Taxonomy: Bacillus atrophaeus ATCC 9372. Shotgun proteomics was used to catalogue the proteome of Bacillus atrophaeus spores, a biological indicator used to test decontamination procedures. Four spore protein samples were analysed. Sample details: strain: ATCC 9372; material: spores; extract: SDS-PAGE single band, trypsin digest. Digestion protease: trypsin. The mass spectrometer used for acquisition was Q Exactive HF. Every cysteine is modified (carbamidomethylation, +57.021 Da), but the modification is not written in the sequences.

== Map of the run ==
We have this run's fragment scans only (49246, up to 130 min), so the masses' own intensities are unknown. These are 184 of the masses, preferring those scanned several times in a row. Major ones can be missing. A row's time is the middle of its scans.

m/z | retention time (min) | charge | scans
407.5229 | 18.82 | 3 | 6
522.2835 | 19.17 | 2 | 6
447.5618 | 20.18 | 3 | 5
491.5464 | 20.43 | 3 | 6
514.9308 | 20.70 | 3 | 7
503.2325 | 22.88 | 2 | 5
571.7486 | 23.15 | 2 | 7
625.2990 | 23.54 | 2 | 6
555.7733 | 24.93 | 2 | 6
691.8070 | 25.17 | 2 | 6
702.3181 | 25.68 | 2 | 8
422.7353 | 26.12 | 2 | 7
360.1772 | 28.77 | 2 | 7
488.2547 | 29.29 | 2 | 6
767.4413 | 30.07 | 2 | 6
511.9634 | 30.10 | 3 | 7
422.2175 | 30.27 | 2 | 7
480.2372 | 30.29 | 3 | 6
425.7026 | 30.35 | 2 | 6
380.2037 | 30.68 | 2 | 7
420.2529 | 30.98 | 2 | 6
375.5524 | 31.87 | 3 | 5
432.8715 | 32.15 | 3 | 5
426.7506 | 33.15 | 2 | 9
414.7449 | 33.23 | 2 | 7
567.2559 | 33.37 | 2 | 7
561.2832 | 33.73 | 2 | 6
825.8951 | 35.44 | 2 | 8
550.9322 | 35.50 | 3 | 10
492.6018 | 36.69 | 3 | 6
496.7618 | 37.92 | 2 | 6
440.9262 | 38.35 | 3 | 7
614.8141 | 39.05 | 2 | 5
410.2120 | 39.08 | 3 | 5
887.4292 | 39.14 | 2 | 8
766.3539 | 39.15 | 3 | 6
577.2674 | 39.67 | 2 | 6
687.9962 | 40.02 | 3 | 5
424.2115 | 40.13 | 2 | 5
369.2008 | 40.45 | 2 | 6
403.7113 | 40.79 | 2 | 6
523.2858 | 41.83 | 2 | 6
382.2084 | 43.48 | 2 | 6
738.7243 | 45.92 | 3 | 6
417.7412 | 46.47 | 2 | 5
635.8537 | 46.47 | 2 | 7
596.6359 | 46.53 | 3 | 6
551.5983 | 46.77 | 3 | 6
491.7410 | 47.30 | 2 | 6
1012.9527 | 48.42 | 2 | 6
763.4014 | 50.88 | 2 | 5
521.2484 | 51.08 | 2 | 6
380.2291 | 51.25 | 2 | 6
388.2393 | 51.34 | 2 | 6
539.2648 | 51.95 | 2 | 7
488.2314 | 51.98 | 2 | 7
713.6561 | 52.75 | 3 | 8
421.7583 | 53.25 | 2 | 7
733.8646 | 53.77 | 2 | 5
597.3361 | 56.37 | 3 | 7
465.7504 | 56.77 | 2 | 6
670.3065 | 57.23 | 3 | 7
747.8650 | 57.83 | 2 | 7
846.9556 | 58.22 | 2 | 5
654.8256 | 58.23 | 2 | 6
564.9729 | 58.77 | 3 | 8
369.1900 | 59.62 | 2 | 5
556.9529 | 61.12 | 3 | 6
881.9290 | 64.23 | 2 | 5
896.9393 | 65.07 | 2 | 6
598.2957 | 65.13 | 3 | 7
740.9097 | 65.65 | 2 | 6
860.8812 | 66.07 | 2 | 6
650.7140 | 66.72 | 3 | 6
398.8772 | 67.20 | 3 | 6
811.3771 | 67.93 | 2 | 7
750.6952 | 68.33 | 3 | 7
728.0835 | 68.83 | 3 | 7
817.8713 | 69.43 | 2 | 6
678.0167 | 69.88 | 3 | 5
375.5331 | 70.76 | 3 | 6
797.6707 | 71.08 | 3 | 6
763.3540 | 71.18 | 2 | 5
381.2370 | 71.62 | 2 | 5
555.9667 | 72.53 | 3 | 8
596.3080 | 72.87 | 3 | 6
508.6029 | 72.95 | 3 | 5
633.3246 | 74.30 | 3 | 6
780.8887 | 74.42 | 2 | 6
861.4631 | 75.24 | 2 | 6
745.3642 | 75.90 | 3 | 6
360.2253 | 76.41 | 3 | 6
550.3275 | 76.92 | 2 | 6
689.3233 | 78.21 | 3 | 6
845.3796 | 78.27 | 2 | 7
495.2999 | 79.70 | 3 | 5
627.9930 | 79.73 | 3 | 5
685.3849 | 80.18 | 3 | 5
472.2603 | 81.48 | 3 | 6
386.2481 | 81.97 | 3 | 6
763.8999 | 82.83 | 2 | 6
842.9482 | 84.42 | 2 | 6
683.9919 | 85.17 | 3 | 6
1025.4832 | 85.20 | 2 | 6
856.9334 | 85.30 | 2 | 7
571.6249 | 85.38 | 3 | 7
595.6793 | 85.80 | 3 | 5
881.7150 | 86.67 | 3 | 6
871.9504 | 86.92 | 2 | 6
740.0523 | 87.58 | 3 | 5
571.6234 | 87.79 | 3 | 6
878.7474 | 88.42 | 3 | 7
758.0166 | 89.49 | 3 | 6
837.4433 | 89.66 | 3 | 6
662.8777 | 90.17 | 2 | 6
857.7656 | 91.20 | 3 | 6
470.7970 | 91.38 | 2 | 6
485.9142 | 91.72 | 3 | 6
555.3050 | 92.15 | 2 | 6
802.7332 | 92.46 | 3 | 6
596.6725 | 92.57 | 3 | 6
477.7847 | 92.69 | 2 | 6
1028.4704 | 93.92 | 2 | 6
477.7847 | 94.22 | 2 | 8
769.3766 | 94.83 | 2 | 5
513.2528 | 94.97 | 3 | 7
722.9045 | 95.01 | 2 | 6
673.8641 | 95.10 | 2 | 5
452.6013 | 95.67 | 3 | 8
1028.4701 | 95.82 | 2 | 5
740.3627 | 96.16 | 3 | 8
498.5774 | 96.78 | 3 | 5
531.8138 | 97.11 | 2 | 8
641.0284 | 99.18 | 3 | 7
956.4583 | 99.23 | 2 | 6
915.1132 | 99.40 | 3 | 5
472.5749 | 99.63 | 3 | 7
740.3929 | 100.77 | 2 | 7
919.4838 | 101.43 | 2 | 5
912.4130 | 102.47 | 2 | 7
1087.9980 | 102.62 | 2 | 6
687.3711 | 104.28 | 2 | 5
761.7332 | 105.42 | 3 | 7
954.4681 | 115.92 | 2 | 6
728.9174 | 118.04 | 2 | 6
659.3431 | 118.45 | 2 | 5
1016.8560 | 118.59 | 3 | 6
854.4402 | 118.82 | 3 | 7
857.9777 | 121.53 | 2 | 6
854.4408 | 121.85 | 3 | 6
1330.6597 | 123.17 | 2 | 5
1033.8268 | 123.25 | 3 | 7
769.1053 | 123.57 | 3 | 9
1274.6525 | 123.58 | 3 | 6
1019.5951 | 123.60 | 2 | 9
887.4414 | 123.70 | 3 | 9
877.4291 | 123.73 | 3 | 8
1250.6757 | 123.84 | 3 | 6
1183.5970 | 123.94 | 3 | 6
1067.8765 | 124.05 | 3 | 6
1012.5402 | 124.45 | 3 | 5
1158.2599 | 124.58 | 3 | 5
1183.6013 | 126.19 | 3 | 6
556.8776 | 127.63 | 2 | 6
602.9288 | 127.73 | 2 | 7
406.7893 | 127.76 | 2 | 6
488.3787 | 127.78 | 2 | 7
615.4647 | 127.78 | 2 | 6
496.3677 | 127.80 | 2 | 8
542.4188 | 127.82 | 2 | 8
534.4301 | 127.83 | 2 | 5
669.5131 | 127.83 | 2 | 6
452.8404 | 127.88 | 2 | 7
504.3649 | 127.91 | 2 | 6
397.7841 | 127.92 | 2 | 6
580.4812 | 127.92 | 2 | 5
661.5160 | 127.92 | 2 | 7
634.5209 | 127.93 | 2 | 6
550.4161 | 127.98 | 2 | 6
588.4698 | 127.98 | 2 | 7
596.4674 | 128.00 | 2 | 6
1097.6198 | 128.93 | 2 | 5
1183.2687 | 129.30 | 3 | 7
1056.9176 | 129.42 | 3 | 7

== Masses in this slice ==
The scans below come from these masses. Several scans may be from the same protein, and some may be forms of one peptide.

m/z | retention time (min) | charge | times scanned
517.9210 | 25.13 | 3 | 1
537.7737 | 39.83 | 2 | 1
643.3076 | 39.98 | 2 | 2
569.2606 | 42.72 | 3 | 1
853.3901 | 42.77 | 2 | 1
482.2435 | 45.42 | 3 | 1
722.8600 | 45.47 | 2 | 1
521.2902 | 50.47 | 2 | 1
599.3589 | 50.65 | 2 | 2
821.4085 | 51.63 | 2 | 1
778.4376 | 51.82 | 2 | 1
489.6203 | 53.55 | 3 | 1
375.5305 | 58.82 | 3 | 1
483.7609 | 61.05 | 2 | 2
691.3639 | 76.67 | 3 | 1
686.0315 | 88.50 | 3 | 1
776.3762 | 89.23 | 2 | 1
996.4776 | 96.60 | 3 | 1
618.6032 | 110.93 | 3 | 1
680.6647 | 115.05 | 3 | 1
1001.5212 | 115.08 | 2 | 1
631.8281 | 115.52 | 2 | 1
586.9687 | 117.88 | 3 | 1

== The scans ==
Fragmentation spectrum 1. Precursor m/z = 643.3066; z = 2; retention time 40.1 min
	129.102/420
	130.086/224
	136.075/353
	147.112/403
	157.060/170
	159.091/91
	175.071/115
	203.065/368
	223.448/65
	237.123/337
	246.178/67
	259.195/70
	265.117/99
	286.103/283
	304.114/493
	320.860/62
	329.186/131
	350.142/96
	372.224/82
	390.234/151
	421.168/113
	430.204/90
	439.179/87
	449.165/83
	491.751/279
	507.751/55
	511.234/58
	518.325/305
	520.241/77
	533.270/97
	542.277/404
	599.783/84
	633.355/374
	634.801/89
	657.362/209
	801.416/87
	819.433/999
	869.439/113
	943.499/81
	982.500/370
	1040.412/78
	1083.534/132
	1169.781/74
Ions assigned: [(147.112, "y1 +K"), (246.178, "y2 +V"), (390.234, "y4 +GS"), (518.325, "y5 +K"), (633.355, "y6 +D"), (819.433, "y7 +W"), (982.500, "y8 +Y"), (491.751, "y8 2+"), (1083.534, "y9 +T"), (542.277, "y9 2+"), (599.783, "y10 2+ +D"), (203.065, "b2 +SD"), (304.114, "b3 +T"), (1040.412, "b9"), (129.102, "y1-H2O"), (130.086, "y1-NH3"), (372.224, "y4-H2O"), (801.416, "y7-H2O"), (533.270, "y9-H2O 2+"), (286.103, "b3-H2O"), (449.165, "b4-H2O"), (175.071, "a2"), (634.801, "p-NH3 2+"), (237.123, "int TY-CO"), (265.117, "int TY"), (430.204, "int WDK"), (136.075, "immonium Y"), (159.091, "immonium W")]
Candidate: SDTYWDKGSVK
Confidence: confident
Source protein: Dipeptide ABC transporter (Dipeptide-binding lipoprotein) (BATR1942_04165, A0ABM5LVM4)

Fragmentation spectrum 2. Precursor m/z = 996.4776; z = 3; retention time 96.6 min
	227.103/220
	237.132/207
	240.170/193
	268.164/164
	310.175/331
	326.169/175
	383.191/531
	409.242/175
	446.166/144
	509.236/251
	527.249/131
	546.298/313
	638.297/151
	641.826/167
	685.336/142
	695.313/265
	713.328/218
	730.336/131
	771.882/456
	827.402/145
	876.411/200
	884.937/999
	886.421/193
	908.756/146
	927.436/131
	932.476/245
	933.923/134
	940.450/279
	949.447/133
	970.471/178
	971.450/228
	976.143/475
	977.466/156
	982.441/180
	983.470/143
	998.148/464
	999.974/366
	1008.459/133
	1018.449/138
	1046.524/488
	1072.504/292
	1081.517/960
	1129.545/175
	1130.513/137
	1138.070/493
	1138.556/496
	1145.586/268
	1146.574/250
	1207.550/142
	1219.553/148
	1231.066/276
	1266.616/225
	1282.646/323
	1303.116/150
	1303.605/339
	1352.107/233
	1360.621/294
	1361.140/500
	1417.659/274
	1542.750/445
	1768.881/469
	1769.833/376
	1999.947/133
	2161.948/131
Ions assigned: [(310.175, "y2 +YK"), (409.242, "y3 +V"), (546.298, "y4 +H"), (932.476, "y8"), (1046.524, "y9 +N"), (1145.586, "y10 +V"), (1282.646, "y11 +H"), (641.826, "y11 2+"), (1542.750, "y13 +PY"), (771.882, "y13 2+"), (1768.881, "y15 +PE"), (884.937, "y15 2+"), (949.447, "y16 2+ +E"), (999.974, "y17 2+ +T"), (1081.517, "y18 2+ +Y"), (1138.070, "y19 2+ +I"), (1231.066, "y20 2+ +W"), (1303.116, "y22 2+ +GS"), (1360.621, "y23 2+ +D"), (977.466, "y25 3+ +PI"), (268.164, "b3 +GPI"), (383.191, "b4 +D"), (527.249, "b6 +GS"), (713.328, "b7 +W"), (1219.553, "b11"), (971.450, "b17 2+"), (827.402, "y14-H2O 2+"), (876.411, "y15-NH3 2+"), (940.450, "y16-H2O 2+"), (1129.545, "y19-NH3 2+"), (1352.107, "y23-NH3 2+"), (509.236, "b6-H2O"), (695.313, "b7-H2O"), (1072.504, "b10-H2O"), (240.170, "a3"), (227.103, "int EP"), (237.132, "int HV"), (326.169, "int PID"), (446.166, "int DGSW")]
Candidate: GPIDGSWIYTEPEPYHVNGETVHVYK
Confidence: confident
Source protein: YtzB (BATR1942_12740, A0ABM5M0D2)

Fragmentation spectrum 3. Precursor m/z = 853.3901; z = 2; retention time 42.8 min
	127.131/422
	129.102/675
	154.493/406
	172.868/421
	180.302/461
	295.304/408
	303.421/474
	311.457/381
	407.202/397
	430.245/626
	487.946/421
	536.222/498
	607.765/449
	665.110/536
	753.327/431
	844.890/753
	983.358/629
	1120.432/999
Ions assigned: [(407.202, "y3 +MEK"), (753.327, "y6 +NMT"), (1120.432, "y9 +HDD"), (129.102, "y1-H2O"), (844.890, "p-NH3 2+")]
Candidate: LTGWKHDDNMTMEK
Confidence: possible
Source protein: Dipeptide ABC transporter (Dipeptide-binding lipoprotein) (BATR1942_04165, A0ABM5LVM4), if the peptide is right

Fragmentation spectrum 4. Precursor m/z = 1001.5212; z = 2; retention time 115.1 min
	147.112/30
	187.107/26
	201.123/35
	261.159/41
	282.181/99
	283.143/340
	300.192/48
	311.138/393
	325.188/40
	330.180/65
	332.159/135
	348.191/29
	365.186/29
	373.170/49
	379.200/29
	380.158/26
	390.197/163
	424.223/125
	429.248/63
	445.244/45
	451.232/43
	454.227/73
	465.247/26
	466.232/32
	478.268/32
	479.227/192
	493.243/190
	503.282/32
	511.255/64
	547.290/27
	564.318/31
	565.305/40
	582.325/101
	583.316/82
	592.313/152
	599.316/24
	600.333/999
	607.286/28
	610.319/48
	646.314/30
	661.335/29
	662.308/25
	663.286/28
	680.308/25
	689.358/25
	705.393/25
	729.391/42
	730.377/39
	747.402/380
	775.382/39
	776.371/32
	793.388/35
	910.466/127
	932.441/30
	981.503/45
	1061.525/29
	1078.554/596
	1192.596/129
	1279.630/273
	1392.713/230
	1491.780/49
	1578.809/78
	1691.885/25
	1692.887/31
Ions assigned: [(147.112, "y1 +K"), (390.197, "y3 +NE"), (503.282, "y4 +I"), (600.333, "y5 +P"), (747.402, "y6 +F"), (910.466, "y7 +Y"), (981.503, "y8 +A"), (1078.554, "y9 +P"), (1192.596, "y10 +N"), (1279.630, "y11 +S"), (1392.713, "y12 +I"), (1491.780, "y13 +V"), (1578.809, "y14 +S"), (1691.885, "y15 +L"), (311.138, "b2 +YF"), (424.223, "b3 +L"), (511.255, "b4 +S"), (610.319, "b5 +V"), (373.170, "y3-NH3"), (582.325, "y5-H2O"), (729.391, "y6-H2O"), (730.377, "y6-NH3"), (1061.525, "y9-NH3"), (493.243, "b4-H2O"), (592.313, "b5-H2O"), (705.393, "b6-H2O"), (283.143, "a2"), (187.107, "int SV"), (201.123, "int LS"), (261.159, "int FL"), (282.181, "int LSV-H2O"), (300.192, "int LSV"), (325.188, "int PIN"), (330.180, "int FLS-H2O"), (332.159, "int PAY"), (348.191, "int FLS"), (454.227, "int PINE"), (479.227, "int PAYF"), (1692.887, "y15 isotope")]
Candidate: YFLSVISNPAYFPINEK
Confidence: confident
Source protein: Dipeptide ABC transporter (Dipeptide-binding lipoprotein) (BATR1942_04165, A0ABM5LVM4)

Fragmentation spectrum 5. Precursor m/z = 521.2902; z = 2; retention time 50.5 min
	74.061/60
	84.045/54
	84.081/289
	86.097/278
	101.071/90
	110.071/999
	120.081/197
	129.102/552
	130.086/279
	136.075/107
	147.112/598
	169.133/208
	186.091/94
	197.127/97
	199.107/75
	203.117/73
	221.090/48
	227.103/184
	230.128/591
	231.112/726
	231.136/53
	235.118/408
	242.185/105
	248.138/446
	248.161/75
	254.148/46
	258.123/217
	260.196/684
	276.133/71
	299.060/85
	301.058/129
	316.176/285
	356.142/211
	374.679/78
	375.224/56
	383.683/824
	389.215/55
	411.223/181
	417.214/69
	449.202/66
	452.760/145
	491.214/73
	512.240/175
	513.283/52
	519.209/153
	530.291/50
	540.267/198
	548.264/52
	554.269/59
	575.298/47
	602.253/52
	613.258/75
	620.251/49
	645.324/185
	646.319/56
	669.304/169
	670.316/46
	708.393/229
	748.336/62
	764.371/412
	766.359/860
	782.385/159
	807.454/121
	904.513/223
Ions assigned: [(147.112, "y1 +K"), (260.196, "y2 +L"), (375.224, "y3 +D"), (708.393, "y6 +GYI"), (807.454, "y7 +V"), (904.513, "y8 +P"), (452.760, "y8 2+"), (235.118, "b2 +HP"), (554.269, "b5 +VGY"), (782.385, "b7 +ID"), (129.102, "y1-H2O"), (130.086, "y1-NH3"), (242.185, "y2-H2O"), (316.176, "b3-H2O"), (764.371, "b7-H2O"), (254.148, "int PVG"), (417.214, "int PVGY"), (449.202, "int GYID"), (645.324, "int PVGYID"), (84.081, "immonium K-NH3"), (86.097, "immonium L/I"), (110.071, "immonium H"), (136.075, "immonium Y")]
Candidate: HPVGYIDLK
Confidence: confident
Source protein: Dipeptide ABC transporter (Dipeptide-binding lipoprotein) (BATR1942_04165, A0ABM5LVM4)
Likely interfering peptide: QFPEEYTK, charge 2, m/z 521.25; its peaks: y2 248.161, b2 276.133, y3 411.223, y4 540.267, y5 669.304, y6 766.359

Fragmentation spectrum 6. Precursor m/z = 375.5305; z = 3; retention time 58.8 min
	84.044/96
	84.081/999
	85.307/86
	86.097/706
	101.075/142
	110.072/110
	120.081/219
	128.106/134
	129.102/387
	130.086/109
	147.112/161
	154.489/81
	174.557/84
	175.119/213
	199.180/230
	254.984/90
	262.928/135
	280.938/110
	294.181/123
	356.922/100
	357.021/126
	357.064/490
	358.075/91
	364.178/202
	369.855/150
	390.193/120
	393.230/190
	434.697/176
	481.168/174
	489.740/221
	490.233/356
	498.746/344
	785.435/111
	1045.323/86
Ions assigned: [(147.112, "y1 +K"), (390.193, "y3 +DQ"), (498.746, "y9 2+"), (489.740, "b9 2+"), (129.102, "y1-H2O"), (130.086, "y1-NH3"), (490.233, "y9-NH3 2+"), (369.855, "p-NH3 3+"), (84.044, "immonium Q-NH3"), (84.081, "immonium K-NH3"), (120.081, "immonium F")]
Candidate: KAFAM(ox)AVDQK
Confidence: probable
Source protein: Dipeptide ABC transporter (Dipeptide-binding lipoprotein) (BATR1942_04165, A0ABM5LVM4)

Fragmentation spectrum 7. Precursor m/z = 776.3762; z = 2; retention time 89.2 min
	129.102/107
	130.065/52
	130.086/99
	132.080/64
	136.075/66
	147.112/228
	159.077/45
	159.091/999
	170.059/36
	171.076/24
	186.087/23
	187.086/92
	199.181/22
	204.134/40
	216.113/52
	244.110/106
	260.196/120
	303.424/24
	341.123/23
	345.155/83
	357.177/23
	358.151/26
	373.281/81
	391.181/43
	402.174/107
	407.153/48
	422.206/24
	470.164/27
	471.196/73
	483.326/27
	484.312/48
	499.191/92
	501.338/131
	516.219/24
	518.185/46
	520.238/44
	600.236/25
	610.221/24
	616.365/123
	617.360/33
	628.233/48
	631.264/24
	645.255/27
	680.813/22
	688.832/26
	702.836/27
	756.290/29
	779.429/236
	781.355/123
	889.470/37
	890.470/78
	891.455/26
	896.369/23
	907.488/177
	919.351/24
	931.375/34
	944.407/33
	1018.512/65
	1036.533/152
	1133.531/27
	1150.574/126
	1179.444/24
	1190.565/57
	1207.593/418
Ions assigned: [(147.112, "y1 +K"), (260.196, "y2 +I"), (373.281, "y3 +L"), (501.338, "y4 +Q"), (616.365, "y5 +D"), (779.429, "y6 +Y"), (907.488, "y7 +Q"), (1036.533, "y8 +E"), (1150.574, "y9 +N"), (1207.593, "y10 +G"), (159.077, "b2 +TG"), (345.155, "b3 +W"), (402.174, "b4 +G"), (516.219, "b5 +N"), (645.255, "b6 +E"), (129.102, "y1-H2O"), (130.086, "y1-NH3"), (483.326, "y4-H2O"), (484.312, "y4-NH3"), (889.470, "y7-H2O"), (890.470, "y7-NH3"), (1018.512, "y8-H2O"), (1190.565, "y10-NH3"), (688.832, "y11-NH3 2+"), (499.191, "b5-NH3"), (628.233, "b6-NH3"), (756.290, "b7-NH3"), (919.351, "b8-NH3"), (216.113, "int GW-CO"), (244.110, "int GW"), (357.177, "int DQL"), (358.151, "int WGN"), (407.153, "int QYD"), (520.238, "int YDQL"), (136.075, "immonium Y"), (159.091, "immonium W")]
Candidate: TGWGNEQYDQLIK
Confidence: confident
Source protein: Dipeptide ABC transporter (Dipeptide-binding lipoprotein) (BATR1942_04165, A0ABM5LVM4)

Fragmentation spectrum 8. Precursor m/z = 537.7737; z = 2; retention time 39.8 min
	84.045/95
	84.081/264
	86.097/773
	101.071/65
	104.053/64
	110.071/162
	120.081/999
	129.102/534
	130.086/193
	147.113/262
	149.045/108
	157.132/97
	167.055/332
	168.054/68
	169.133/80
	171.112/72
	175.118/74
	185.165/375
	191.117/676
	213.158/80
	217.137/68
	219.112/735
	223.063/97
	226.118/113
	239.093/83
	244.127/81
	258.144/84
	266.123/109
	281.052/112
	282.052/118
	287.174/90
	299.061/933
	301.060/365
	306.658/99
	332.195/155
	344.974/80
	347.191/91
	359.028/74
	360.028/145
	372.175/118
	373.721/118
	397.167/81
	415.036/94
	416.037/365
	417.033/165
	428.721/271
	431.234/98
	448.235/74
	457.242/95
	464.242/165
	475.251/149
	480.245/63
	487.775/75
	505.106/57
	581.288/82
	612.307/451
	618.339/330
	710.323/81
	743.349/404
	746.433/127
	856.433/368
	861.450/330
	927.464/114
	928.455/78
Ions assigned: [(147.113, "y1 +K"), (347.191, "y3 +AE"), (475.251, "y4 +Q"), (612.307, "y5 +H"), (306.658, "y5 2+"), (743.349, "y6 +M"), (372.175, "y6 2+"), (856.433, "y7 +L"), (428.721, "y7 2+"), (927.464, "y8 +A"), (464.242, "y8 2+"), (219.112, "b2 +FA"), (332.195, "b3 +L"), (129.102, "y1-H2O"), (130.086, "y1-NH3"), (258.144, "y2-H2O"), (457.242, "y4-H2O"), (191.117, "a2"), (266.123, "int HQ"), (397.167, "int MHQ"), (84.045, "immonium E-H2O"), (84.081, "immonium K-NH3"), (86.097, "immonium L/I"), (101.071, "immonium Q"), (104.053, "immonium M"), (110.071, "immonium H"), (120.081, "immonium F")]
Candidate: FALMHQAEK
Confidence: confident
Source protein: Dipeptide ABC transporter (Dipeptide-binding lipoprotein) (BATR1942_04165, A0ABM5LVM4)

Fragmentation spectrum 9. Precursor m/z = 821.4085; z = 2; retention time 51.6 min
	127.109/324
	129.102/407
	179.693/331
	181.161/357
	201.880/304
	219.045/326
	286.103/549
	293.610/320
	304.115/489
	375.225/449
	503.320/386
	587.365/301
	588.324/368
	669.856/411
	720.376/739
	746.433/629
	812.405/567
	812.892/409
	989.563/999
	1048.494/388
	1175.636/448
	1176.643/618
Against scan 1, the neutral mass is about 356.20 Da heavier. Recurring here: scan 1's b3. Shifted by that mass, divided by the ion's charge: that scan's y1 to 503.320 (y4 here), y4 to 746.433 (y7 here), y6 to 989.563 (y9 here), y7 to 1175.636 (y10 here), y8 2+ to 669.856 (y11 2+ here).
Ions assigned: [(375.225, "y3 +LDK"), (503.320, "y4 +K"), (746.433, "y7 +GSV"), (989.563, "y9 +DK"), (1175.636, "y10 +W"), (588.324, "y10 2+"), (669.856, "y11 2+ +Y"), (720.376, "y12 2+ +T"), (304.115, "b3 +SDT"), (129.102, "y1-H2O"), (286.103, "b3-H2O"), (812.405, "p-H2O 2+"), (812.892, "p-NH3 2+"), (1176.643, "y10 isotope")]
Candidate: SDTYWDKGSVKLDK
Confidence: confident
Source protein: Dipeptide ABC transporter (Dipeptide-binding lipoprotein) (BATR1942_04165, A0ABM5LVM4)

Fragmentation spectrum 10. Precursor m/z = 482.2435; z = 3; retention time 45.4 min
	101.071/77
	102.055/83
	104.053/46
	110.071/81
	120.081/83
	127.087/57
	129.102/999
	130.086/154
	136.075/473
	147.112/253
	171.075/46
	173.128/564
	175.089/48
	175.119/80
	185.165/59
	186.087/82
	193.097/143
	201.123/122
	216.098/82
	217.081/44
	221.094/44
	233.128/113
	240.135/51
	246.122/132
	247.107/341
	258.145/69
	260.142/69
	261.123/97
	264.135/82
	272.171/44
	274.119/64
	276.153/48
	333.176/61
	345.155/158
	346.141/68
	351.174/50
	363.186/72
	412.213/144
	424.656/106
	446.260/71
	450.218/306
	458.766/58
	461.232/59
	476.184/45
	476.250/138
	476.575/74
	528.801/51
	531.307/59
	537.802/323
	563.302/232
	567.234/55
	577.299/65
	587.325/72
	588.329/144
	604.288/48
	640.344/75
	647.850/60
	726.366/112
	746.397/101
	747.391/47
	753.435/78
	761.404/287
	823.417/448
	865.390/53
Ions assigned: [(147.112, "y1 +K"), (276.153, "y2 +E"), (363.186, "y3 +S"), (450.218, "y4 +S"), (563.302, "y5 +I"), (726.366, "y6 +Y"), (823.417, "y7 +P"), (412.213, "y7 2+"), (577.299, "y10 2+ +AMK"), (129.102, "y1-H2O"), (130.086, "y1-NH3"), (258.145, "y2-H2O"), (274.119, "b2-H2O"), (345.155, "b3-H2O"), (346.141, "b3-NH3"), (604.288, "b5-H2O"), (351.174, "b6-H2O 2+"), (865.390, "b7-NH3"), (101.071, "a1"), (264.135, "a2"), (102.055, "immonium E"), (104.053, "immonium M"), (136.075, "immonium Y")]
Candidate: QYAMKPYISSEK
Confidence: confident
Source protein: YtzB (BATR1942_12740, A0ABM5M0D2)

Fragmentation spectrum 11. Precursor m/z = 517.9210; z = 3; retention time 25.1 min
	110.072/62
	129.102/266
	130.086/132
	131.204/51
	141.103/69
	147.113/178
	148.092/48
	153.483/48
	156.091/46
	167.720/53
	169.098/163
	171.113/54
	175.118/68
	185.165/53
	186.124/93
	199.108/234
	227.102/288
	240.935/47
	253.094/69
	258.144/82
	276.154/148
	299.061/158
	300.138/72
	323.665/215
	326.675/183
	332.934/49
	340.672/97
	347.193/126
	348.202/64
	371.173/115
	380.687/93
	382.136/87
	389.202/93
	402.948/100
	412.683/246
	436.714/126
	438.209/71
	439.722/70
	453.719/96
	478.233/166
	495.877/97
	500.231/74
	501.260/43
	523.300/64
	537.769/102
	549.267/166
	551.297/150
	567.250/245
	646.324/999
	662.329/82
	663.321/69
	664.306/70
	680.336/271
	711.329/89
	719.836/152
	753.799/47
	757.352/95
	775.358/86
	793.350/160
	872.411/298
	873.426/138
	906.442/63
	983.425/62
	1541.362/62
Ions assigned: [(147.113, "y1 +K"), (276.154, "y2 +E"), (347.193, "y3 +A"), (478.233, "y4 +M"), (549.267, "y5 +A"), (646.324, "y6 +P"), (323.665, "y6 2+"), (775.358, "y7 +E"), (872.411, "y8 +P"), (436.714, "y8 2+"), (719.836, "y13 2+"), (171.113, "b2 +LG"), (551.297, "b5 +KDH"), (680.336, "b6 +E"), (340.672, "b6 2+"), (389.202, "b7 2+ +P"), (906.442, "b8 +E"), (453.719, "b8 2+"), (537.769, "b10 2+ +PA"), (129.102, "y1-H2O"), (130.086, "y1-NH3"), (258.144, "y2-H2O"), (757.352, "y7-H2O"), (711.329, "y13-NH3 2+"), (141.103, "b3-H2O 2+"), (199.108, "b4-NH3 2+"), (662.329, "b6-H2O"), (663.321, "b6-NH3"), (380.687, "b7-NH3 2+"), (523.300, "a5"), (169.098, "int PA"), (186.124, "int GK"), (227.102, "int EP"), (253.094, "int DH"), (300.138, "int PAM"), (371.173, "int PAMA"), (382.136, "int DHE"), (438.209, "int GKDH"), (110.072, "immonium H")]
Candidate: LGKDHEPEPAMAEK
Confidence: confident
Source protein: Dipeptide ABC transporter (Dipeptide-binding lipoprotein) (BATR1942_04165, A0ABM5LVM4)

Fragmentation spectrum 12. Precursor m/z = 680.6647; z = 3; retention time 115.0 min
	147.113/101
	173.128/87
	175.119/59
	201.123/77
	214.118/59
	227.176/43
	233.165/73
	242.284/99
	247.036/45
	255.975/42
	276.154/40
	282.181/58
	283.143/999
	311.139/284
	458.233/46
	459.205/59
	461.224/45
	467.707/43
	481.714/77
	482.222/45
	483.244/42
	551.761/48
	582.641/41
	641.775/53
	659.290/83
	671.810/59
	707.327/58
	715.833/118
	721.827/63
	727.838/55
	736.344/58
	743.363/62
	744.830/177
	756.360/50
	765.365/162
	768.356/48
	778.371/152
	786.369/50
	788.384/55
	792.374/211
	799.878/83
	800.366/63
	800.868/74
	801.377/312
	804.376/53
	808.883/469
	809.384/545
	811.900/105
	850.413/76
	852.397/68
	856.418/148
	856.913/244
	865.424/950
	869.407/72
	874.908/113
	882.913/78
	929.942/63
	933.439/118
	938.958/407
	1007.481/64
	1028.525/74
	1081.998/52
Ions assigned: no ion series assigned
Candidate: no peptide assigned

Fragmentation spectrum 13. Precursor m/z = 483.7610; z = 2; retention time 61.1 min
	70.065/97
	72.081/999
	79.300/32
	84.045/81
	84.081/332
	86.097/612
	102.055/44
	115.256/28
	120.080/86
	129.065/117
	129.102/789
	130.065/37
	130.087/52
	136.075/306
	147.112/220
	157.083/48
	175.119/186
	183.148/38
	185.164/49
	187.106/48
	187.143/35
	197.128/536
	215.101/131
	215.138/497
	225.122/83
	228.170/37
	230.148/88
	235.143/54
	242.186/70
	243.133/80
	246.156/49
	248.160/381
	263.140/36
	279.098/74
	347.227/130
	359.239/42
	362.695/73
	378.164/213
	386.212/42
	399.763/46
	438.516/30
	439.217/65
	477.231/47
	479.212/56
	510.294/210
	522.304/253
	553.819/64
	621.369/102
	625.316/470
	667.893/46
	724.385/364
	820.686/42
Ions assigned: [(147.112, "y1 +K"), (248.160, "y2 +T"), (347.227, "y3 +V"), (510.294, "y4 +Y"), (625.316, "y5 +D"), (724.385, "y6 +V"), (362.695, "y6 2+"), (243.133, "b2 +EI"), (129.102, "y1-H2O"), (130.087, "y1-NH3"), (230.148, "y2-H2O"), (225.122, "b2-H2O"), (439.217, "b4-H2O"), (102.055, "a1"), (215.138, "a2"), (187.106, "int VD-CO"), (215.101, "int VD"), (235.143, "int YV-CO"), (263.140, "int YV"), (279.098, "int DY"), (378.164, "int VDY"), (477.231, "int VDYV"), (479.212, "int DYVT"), (72.081, "immonium V"), (84.045, "immonium E-H2O"), (84.081, "immonium K-NH3"), (86.097, "immonium L/I"), (136.075, "immonium Y")]
Candidate: EIVDYVTK
Confidence: confident
Source protein: Dipeptide ABC transporter (Dipeptide-binding lipoprotein) (BATR1942_04165, A0ABM5LVM4)

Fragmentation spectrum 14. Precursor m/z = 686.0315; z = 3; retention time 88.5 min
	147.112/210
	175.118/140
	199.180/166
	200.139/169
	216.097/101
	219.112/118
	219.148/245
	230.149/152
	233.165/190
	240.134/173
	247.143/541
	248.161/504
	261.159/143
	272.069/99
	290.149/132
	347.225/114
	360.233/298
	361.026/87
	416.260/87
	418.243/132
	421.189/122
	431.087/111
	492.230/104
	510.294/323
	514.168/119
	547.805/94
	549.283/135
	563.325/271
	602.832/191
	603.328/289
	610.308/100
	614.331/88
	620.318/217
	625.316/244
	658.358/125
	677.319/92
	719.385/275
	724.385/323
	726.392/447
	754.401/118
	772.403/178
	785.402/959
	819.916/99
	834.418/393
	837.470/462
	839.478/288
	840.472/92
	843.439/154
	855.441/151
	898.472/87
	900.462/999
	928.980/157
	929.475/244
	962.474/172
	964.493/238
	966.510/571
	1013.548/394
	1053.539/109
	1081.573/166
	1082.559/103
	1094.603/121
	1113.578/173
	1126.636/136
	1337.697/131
Against scan 13, this peptide measures about 1089.57 Da heavier. The peaks in common include scan 13's y1, y2, y3, y4, y5 and y6.
Ions assigned: [(147.112, "y1 +K"), (248.161, "y2 +T"), (347.225, "y3 +V"), (510.294, "y4 +Y"), (625.316, "y5 +D"), (724.385, "y6 +V"), (837.470, "y7 +I"), (966.510, "y8 +E"), (1094.603, "y9 +K"), (547.805, "y9 2+"), (1337.697, "y11 +DQ"), (754.401, "y13 2+ +AV"), (819.916, "y14 2+ +M"), (928.980, "y16 2+ +FA"), (964.493, "y17 2+ +A"), (200.139, "b2 +KA"), (418.243, "b4 +FA"), (549.283, "b5 +M"), (620.318, "b6 +A"), (719.385, "b7 +V"), (834.418, "b8 +D"), (962.474, "b9 +Q"), (610.308, "b11 2+ +KE"), (855.441, "b15 2+"), (230.149, "y2-H2O"), (602.832, "y10-H2O 2+"), (603.328, "y10-NH3 2+"), (219.112, "int AF"), (290.149, "int AFA"), (421.189, "int AFAM"), (929.475, "y16 2+ isotope")]
Candidate: KAFAMAVDQKEIVDYVTK
Confidence: confident
Source protein: Dipeptide ABC transporter (Dipeptide-binding lipoprotein) (BATR1942_04165, A0ABM5LVM4)
Likely interfering peptide: VFLIGANGQIGQR, charge 2, m/z 686.89; its peaks: y1 175.118, b2 247.143, y6 658.358, y7 772.403, y8 843.439, y9 900.462, y10 1013.548

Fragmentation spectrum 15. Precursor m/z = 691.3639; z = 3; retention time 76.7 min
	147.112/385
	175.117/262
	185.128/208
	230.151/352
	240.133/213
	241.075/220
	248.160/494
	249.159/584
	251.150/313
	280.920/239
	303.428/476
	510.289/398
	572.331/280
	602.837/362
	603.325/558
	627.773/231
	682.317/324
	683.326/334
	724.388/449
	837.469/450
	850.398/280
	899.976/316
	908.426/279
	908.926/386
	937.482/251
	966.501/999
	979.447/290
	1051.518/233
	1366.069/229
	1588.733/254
Relative to scan 14, the neutral mass is about 16.00 Da heavier. Shared peaks include that scan's y1, y2, y4, y6, y7 and y8. Moved by the same mass: scan 14's b8 to 850.398.
Ions assigned: [(147.112, "y1 +K"), (248.160, "y2 +T"), (510.289, "y4 +YV"), (724.388, "y6 +VD"), (837.469, "y7 +I"), (966.501, "y8 +E"), (850.398, "b8"), (230.151, "y2-H2O"), (602.837, "y10-H2O 2+"), (603.325, "y10-NH3 2+")]
Candidate: KAFAM(ox)AVDQKEIVDYVTK
Confidence: probable
Source protein: Dipeptide ABC transporter (Dipeptide-binding lipoprotein) (BATR1942_04165, A0ABM5LVM4)

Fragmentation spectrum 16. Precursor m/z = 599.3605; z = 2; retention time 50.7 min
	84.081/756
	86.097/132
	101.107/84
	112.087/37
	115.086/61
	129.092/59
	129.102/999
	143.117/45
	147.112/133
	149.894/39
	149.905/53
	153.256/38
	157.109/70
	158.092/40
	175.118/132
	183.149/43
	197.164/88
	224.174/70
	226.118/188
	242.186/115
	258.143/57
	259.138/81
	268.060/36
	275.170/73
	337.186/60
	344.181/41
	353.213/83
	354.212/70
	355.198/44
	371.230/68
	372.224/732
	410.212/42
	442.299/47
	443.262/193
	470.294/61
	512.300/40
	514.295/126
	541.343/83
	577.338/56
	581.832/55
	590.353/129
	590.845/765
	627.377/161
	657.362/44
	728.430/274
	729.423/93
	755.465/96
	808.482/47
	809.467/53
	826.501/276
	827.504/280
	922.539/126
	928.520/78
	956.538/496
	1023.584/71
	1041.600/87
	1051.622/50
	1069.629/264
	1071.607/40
Ions assigned: [(147.112, "y1 +K"), (275.170, "y2 +Q"), (372.224, "y3 +P"), (443.262, "y4 +A"), (514.295, "y5 +A"), (627.377, "y6 +L"), (728.430, "y7 +T"), (827.504, "y8 +V"), (956.538, "y9 +E"), (1069.629, "y10 +L"), (242.186, "b2 +KL"), (371.230, "b3 +E"), (470.294, "b4 +V"), (755.465, "b7 +TLA"), (826.501, "b8 +A"), (1051.622, "b10 +PQ"), (129.102, "y1-H2O"), (258.143, "y2-NH3"), (354.212, "y3-H2O"), (355.198, "y3-NH3"), (224.174, "b2-H2O"), (353.213, "b3-H2O"), (808.482, "b8-H2O"), (809.467, "b8-NH3"), (101.107, "a1"), (442.299, "a4"), (590.353, "p-H2O 2+"), (590.845, "p-NH3 2+"), (226.118, "int PQ"), (84.081, "immonium K-NH3"), (86.097, "immonium L/I")]
Candidate: KLEVTLAAPQK
Confidence: probable
Source protein: Dipeptide ABC transporter (Dipeptide-binding lipoprotein) (BATR1942_04165, A0ABM5LVM4)

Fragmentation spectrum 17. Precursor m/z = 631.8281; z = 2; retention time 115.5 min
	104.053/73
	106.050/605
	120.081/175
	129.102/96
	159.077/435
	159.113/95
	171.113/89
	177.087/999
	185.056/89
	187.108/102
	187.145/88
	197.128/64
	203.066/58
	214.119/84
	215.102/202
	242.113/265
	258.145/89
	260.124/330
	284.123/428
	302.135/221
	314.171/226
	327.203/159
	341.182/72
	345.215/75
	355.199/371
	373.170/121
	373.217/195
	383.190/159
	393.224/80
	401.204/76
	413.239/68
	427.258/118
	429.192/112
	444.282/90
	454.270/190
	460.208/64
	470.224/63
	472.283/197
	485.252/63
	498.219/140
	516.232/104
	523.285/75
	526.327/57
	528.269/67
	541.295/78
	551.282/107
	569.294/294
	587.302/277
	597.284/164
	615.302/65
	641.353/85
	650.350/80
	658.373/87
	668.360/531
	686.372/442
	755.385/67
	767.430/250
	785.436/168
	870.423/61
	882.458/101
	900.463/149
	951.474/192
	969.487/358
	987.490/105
Ions assigned: [(106.050, "y1 +S"), (177.087, "y2 +A"), (159.077, "b2 +TG"), (260.124, "b3 +T"), (472.283, "b5 +IV"), (587.302, "b6 +D"), (686.372, "b7 +V"), (785.436, "b8 +V"), (900.463, "b9 +D"), (987.490, "b10 +S"), (258.145, "y3-H2O"), (460.208, "y5-H2O"), (242.113, "b3-H2O"), (355.199, "b4-H2O"), (454.270, "b5-H2O"), (569.294, "b6-H2O"), (668.360, "b7-H2O"), (767.430, "b8-H2O"), (882.458, "b9-H2O"), (969.487, "b10-H2O"), (444.282, "a5"), (658.373, "a7"), (159.113, "int SV-CO"), (171.113, "int VA"), (185.056, "int DS-H2O"), (187.108, "int SV"), (203.066, "int DS"), (215.102, "int VD"), (284.123, "int VDS-H2O"), (302.135, "int VDS"), (314.171, "int VDV"), (373.170, "int DSVA"), (401.204, "int VVDS"), (413.239, "int VDVV"), (427.258, "int IVDV")]
Candidate: TGTIVDVVDSVAS
Confidence: confident
Source protein: YtzB (BATR1942_12740, A0ABM5M0D2)

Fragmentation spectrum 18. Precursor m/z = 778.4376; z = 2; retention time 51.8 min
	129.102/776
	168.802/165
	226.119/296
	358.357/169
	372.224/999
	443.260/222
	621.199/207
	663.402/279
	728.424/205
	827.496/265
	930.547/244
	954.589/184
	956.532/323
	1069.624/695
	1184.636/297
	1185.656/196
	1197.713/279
Compared with scan 16, the neutral mass is about 358.15 Da heavier. The peaks in common include that scan's y3, y4, y7, y8, y9 and y10. Moved by the same mass: that scan's b8 to 1184.636 (b11 here).
Ions assigned: [(372.224, "y3 +PQK"), (443.260, "y4 +A"), (728.424, "y7 +TLA"), (827.496, "y8 +V"), (956.532, "y9 +E"), (1069.624, "y10 +L"), (1197.713, "y11 +K"), (663.402, "y12 2+ +K"), (1184.636, "b11"), (129.102, "y1-H2O"), (226.119, "int PQ")]
Candidate: DDKKLEVTLAAPQK
Confidence: confident
Source protein: Dipeptide ABC transporter (Dipeptide-binding lipoprotein) (BATR1942_04165, A0ABM5LVM4)

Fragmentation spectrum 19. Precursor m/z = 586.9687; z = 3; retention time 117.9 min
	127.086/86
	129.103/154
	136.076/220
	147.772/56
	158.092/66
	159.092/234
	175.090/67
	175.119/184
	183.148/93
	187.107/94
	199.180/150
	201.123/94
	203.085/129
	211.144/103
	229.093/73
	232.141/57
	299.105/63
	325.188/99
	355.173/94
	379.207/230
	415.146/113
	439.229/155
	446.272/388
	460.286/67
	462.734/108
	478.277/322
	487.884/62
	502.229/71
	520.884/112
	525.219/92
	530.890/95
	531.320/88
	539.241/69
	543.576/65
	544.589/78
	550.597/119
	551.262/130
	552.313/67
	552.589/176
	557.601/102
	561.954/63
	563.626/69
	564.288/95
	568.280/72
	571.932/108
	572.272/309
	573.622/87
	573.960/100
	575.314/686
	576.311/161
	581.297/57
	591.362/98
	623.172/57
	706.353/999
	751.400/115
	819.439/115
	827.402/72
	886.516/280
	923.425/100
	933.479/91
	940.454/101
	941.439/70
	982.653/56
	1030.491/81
Ions assigned: [(175.119, "y1 +R"), (446.272, "y4 +GLT"), (575.314, "y5 +E"), (706.353, "y6 +M"), (819.439, "y7 +L"), (933.479, "y8 +N"), (187.107, "b2 +VS"), (502.229, "b4 +WE"), (940.454, "b8"), (158.092, "y1-NH3"), (1030.491, "y9-NH3"), (355.173, "b3-H2O"), (923.425, "b8-NH3"), (325.188, "int PLN"), (439.229, "int PLNN"), (552.313, "int PLNNL"), (159.092, "immonium W")]
Candidate: VSWEPLNNLMEGLTR
Confidence: confident
Source protein: Dipeptide ABC transporter (Dipeptide-binding lipoprotein) (BATR1942_04165, A0ABM5LVM4)

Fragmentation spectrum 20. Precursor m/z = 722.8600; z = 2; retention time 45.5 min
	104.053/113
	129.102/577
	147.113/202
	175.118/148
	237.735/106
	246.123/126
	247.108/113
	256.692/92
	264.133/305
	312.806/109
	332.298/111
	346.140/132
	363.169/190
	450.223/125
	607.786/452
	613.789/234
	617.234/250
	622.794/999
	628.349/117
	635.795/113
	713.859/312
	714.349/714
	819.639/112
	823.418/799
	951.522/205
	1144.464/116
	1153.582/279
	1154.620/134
The same neutral mass as scan 10, at another charge and at about the same time. Shared peaks include that scan's y1, y4 and y7.
Ions assigned: [(147.113, "y1 +K"), (450.223, "y4 +SSE"), (823.418, "y7 +PYI"), (951.522, "y8 +K"), (1153.582, "y10 +AM"), (363.169, "b3 +QYA"), (129.102, "y1-H2O"), (346.140, "b3-NH3"), (264.133, "a2"), (713.859, "p-H2O 2+"), (714.349, "p-NH3 2+"), (104.053, "immonium M")]
Candidate: QYAMKPYISSEK
Confidence: confident
Source protein: YtzB (BATR1942_12740, A0ABM5M0D2)

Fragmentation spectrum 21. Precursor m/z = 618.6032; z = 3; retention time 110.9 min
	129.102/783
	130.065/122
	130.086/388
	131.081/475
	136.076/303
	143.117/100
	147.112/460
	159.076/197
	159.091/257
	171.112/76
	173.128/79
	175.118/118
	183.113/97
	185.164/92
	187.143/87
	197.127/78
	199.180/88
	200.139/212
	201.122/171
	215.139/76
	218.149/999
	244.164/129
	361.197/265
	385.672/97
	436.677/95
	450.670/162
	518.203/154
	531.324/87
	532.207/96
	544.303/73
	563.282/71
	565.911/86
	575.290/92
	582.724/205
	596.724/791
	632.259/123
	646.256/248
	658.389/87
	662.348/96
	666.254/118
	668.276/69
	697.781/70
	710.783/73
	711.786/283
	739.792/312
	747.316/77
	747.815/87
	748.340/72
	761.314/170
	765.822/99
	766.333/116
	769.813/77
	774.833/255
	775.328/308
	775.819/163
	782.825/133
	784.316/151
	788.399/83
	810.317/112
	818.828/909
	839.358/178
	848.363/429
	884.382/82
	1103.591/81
Ions assigned: [(147.112, "y1 +K"), (218.149, "y2 +A"), (563.282, "y5 +MVD"), (662.348, "y6 +V"), (774.833, "y13 2+"), (848.363, "y14 2+ +F"), (565.911, "y14 3+"), (159.076, "b2 +SA"), (129.102, "y1-H2O"), (130.086, "y1-NH3"), (200.139, "y2-H2O"), (201.122, "y2-NH3"), (765.822, "y13-H2O 2+"), (839.358, "y14-H2O 2+"), (131.081, "a2"), (136.076, "immonium Y")]
Candidate: SAFGELEQYEVMVDAK with a calcium ion in place of two protons (+37.947 Da); the site is not settled
Confidence: possible
Source protein: YtzB (BATR1942_12740, A0ABM5M0D2), if the peptide is right

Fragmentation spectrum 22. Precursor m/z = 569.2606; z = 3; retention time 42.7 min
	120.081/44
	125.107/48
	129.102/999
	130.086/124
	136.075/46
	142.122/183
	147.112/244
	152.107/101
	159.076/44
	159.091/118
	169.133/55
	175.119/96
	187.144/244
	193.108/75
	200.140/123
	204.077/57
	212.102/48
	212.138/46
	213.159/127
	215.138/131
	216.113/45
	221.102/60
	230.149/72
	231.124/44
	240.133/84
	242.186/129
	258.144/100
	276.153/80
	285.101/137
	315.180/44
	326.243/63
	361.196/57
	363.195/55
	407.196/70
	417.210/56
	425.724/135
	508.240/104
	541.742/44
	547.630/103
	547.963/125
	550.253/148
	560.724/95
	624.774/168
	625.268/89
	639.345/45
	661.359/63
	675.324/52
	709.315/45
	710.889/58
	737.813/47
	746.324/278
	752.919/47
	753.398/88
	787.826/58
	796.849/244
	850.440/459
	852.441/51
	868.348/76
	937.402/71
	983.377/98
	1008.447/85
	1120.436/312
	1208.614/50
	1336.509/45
Ions assigned: [(147.112, "y1 +K"), (276.153, "y2 +E"), (407.196, "y3 +M"), (508.240, "y4 +T"), (868.348, "y7 +DNM"), (983.377, "y8 +D"), (1120.436, "y9 +H"), (560.724, "y9 2+"), (624.774, "y10 2+ +K"), (746.324, "y12 2+ +GW"), (796.849, "y13 2+ +T"), (215.138, "b2 +LT"), (129.102, "y1-H2O"), (130.086, "y1-NH3"), (258.144, "y2-H2O"), (737.813, "y12-NH3 2+"), (787.826, "y13-H2O 2+"), (187.144, "a2"), (159.091, "immonium W")]
Candidate: LTGWKHDDNMTMEK
Confidence: confident
Source protein: Dipeptide ABC transporter (Dipeptide-binding lipoprotein) (BATR1942_04165, A0ABM5LVM4)

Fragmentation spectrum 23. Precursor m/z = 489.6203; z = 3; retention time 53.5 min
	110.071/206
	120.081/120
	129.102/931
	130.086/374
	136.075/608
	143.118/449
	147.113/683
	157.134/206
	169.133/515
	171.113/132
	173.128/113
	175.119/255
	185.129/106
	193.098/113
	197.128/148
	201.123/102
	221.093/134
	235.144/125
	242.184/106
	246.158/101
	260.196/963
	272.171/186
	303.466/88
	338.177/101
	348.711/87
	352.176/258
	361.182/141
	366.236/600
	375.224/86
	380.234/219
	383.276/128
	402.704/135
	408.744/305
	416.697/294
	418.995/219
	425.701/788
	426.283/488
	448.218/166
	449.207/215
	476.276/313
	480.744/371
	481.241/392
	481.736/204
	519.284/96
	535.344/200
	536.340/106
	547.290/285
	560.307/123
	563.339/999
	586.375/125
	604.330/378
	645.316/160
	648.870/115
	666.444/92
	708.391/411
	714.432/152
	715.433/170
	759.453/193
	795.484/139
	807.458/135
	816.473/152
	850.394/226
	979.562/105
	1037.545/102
Relative to scan 5, the neutral mass is about 425.27 Da heavier. Recurring here: that scan's y1, y2, y3, y6 and y7.
Ions assigned: [(147.113, "y1 +K"), (260.196, "y2 +L"), (375.224, "y3 +D"), (708.391, "y6 +GYI"), (807.458, "y7 +V"), (648.870, "y11 2+"), (171.113, "b2 +GI"), (426.283, "b4 +VR"), (563.339, "b5 +H"), (759.453, "b7 +PV"), (380.234, "b7 2+"), (816.473, "b8 +G"), (408.744, "b8 2+"), (604.330, "b11 2+ +YID"), (129.102, "y1-H2O"), (130.086, "y1-NH3"), (143.118, "a2"), (242.184, "a3"), (535.344, "a5"), (169.133, "int PV-CO"), (193.098, "int GY-CO"), (197.128, "int PV"), (221.093, "int GY"), (110.071, "immonium H"), (136.075, "immonium Y")]
Candidate: GIVRHPVGYIDLK
Confidence: confident
Source protein: Dipeptide ABC transporter (Dipeptide-binding lipoprotein) (BATR1942_04165, A0ABM5LVM4)

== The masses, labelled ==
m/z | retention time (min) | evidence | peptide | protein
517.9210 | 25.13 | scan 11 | LGKDHEPEPAMAEK | Dipeptide ABC transporter (Dipeptide-binding lipoprotein) (A0ABM5LVM4)
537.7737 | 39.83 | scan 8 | FALMHQAEK | Dipeptide ABC transporter (Dipeptide-binding lipoprotein) (A0ABM5LVM4)
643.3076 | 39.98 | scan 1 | SDTYWDKGSVK | Dipeptide ABC transporter (Dipeptide-binding lipoprotein) (A0ABM5LVM4)
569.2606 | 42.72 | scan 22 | LTGWKHDDNMTMEK | Dipeptide ABC transporter (Dipeptide-binding lipoprotein) (A0ABM5LVM4)
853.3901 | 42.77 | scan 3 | LTGWKHDDNMTMEK (uncertain) | Dipeptide ABC transporter (Dipeptide-binding lipoprotein) (A0ABM5LVM4), if the peptide is right
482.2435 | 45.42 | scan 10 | QYAMKPYISSEK | YtzB (A0ABM5M0D2)
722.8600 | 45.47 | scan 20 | QYAMKPYISSEK | YtzB (A0ABM5M0D2)
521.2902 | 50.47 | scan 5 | HPVGYIDLK | Dipeptide ABC transporter (Dipeptide-binding lipoprotein) (A0ABM5LVM4)
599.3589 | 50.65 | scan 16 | KLEVTLAAPQK | Dipeptide ABC transporter (Dipeptide-binding lipoprotein) (A0ABM5LVM4)
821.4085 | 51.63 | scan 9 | SDTYWDKGSVKLDK | Dipeptide ABC transporter (Dipeptide-binding lipoprotein) (A0ABM5LVM4)
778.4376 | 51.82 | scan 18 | DDKKLEVTLAAPQK | Dipeptide ABC transporter (Dipeptide-binding lipoprotein) (A0ABM5LVM4)
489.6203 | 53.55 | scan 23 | GIVRHPVGYIDLK | Dipeptide ABC transporter (Dipeptide-binding lipoprotein) (A0ABM5LVM4)
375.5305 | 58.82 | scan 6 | KAFAM(ox)AVDQK | Dipeptide ABC transporter (Dipeptide-binding lipoprotein) (A0ABM5LVM4)
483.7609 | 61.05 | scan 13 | EIVDYVTK | Dipeptide ABC transporter (Dipeptide-binding lipoprotein) (A0ABM5LVM4)
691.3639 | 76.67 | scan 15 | KAFAM(ox)AVDQKEIVDYVTK | Dipeptide ABC transporter (Dipeptide-binding lipoprotein) (A0ABM5LVM4)
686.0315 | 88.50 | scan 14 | KAFAMAVDQKEIVDYVTK | Dipeptide ABC transporter (Dipeptide-binding lipoprotein) (A0ABM5LVM4)
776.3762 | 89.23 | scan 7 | TGWGNEQYDQLIK | Dipeptide ABC transporter (Dipeptide-binding lipoprotein) (A0ABM5LVM4)
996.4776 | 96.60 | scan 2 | GPIDGSWIYTEPEPYHVNGETVHVYK | YtzB (A0ABM5M0D2)
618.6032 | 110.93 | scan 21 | SAFGELEQYEVMVDAK plus a calcium ion in place of two protons (+37.947 Da), site not determined (only a guess) | YtzB (A0ABM5M0D2), if the peptide is right
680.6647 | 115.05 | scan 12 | unknown | -
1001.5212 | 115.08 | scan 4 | YFLSVISNPAYFPINEK | Dipeptide ABC transporter (Dipeptide-binding lipoprotein) (A0ABM5LVM4)
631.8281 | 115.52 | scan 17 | TGTIVDVVDSVAS | YtzB (A0ABM5M0D2)
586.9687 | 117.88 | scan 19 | VSWEPLNNLMEGLTR | Dipeptide ABC transporter (Dipeptide-binding lipoprotein) (A0ABM5LVM4)

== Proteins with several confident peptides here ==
- Scans 1, 4, 5, 6, 7, 8, 9, 11, 13, 14, 15, 16, 18, 19, 22 and 23: 15 peptides of Dipeptide ABC transporter (Dipeptide-binding lipoprotein) (BATR1942_04165, A0ABM5LVM4). These scans cover residues 64-92, 168-198, 221-248, 315-332, 466-478, 490-498 and 524-536 of its 541 residues. Scan 3 may belong here too.
- Scans 2, 10, 17 and 20: 3 peptides of YtzB (BATR1942_12740, A0ABM5M0D2). These scans cover residues 22-33, 46-71 and 93-105 of its 105 residues. Scan 21 may belong here too.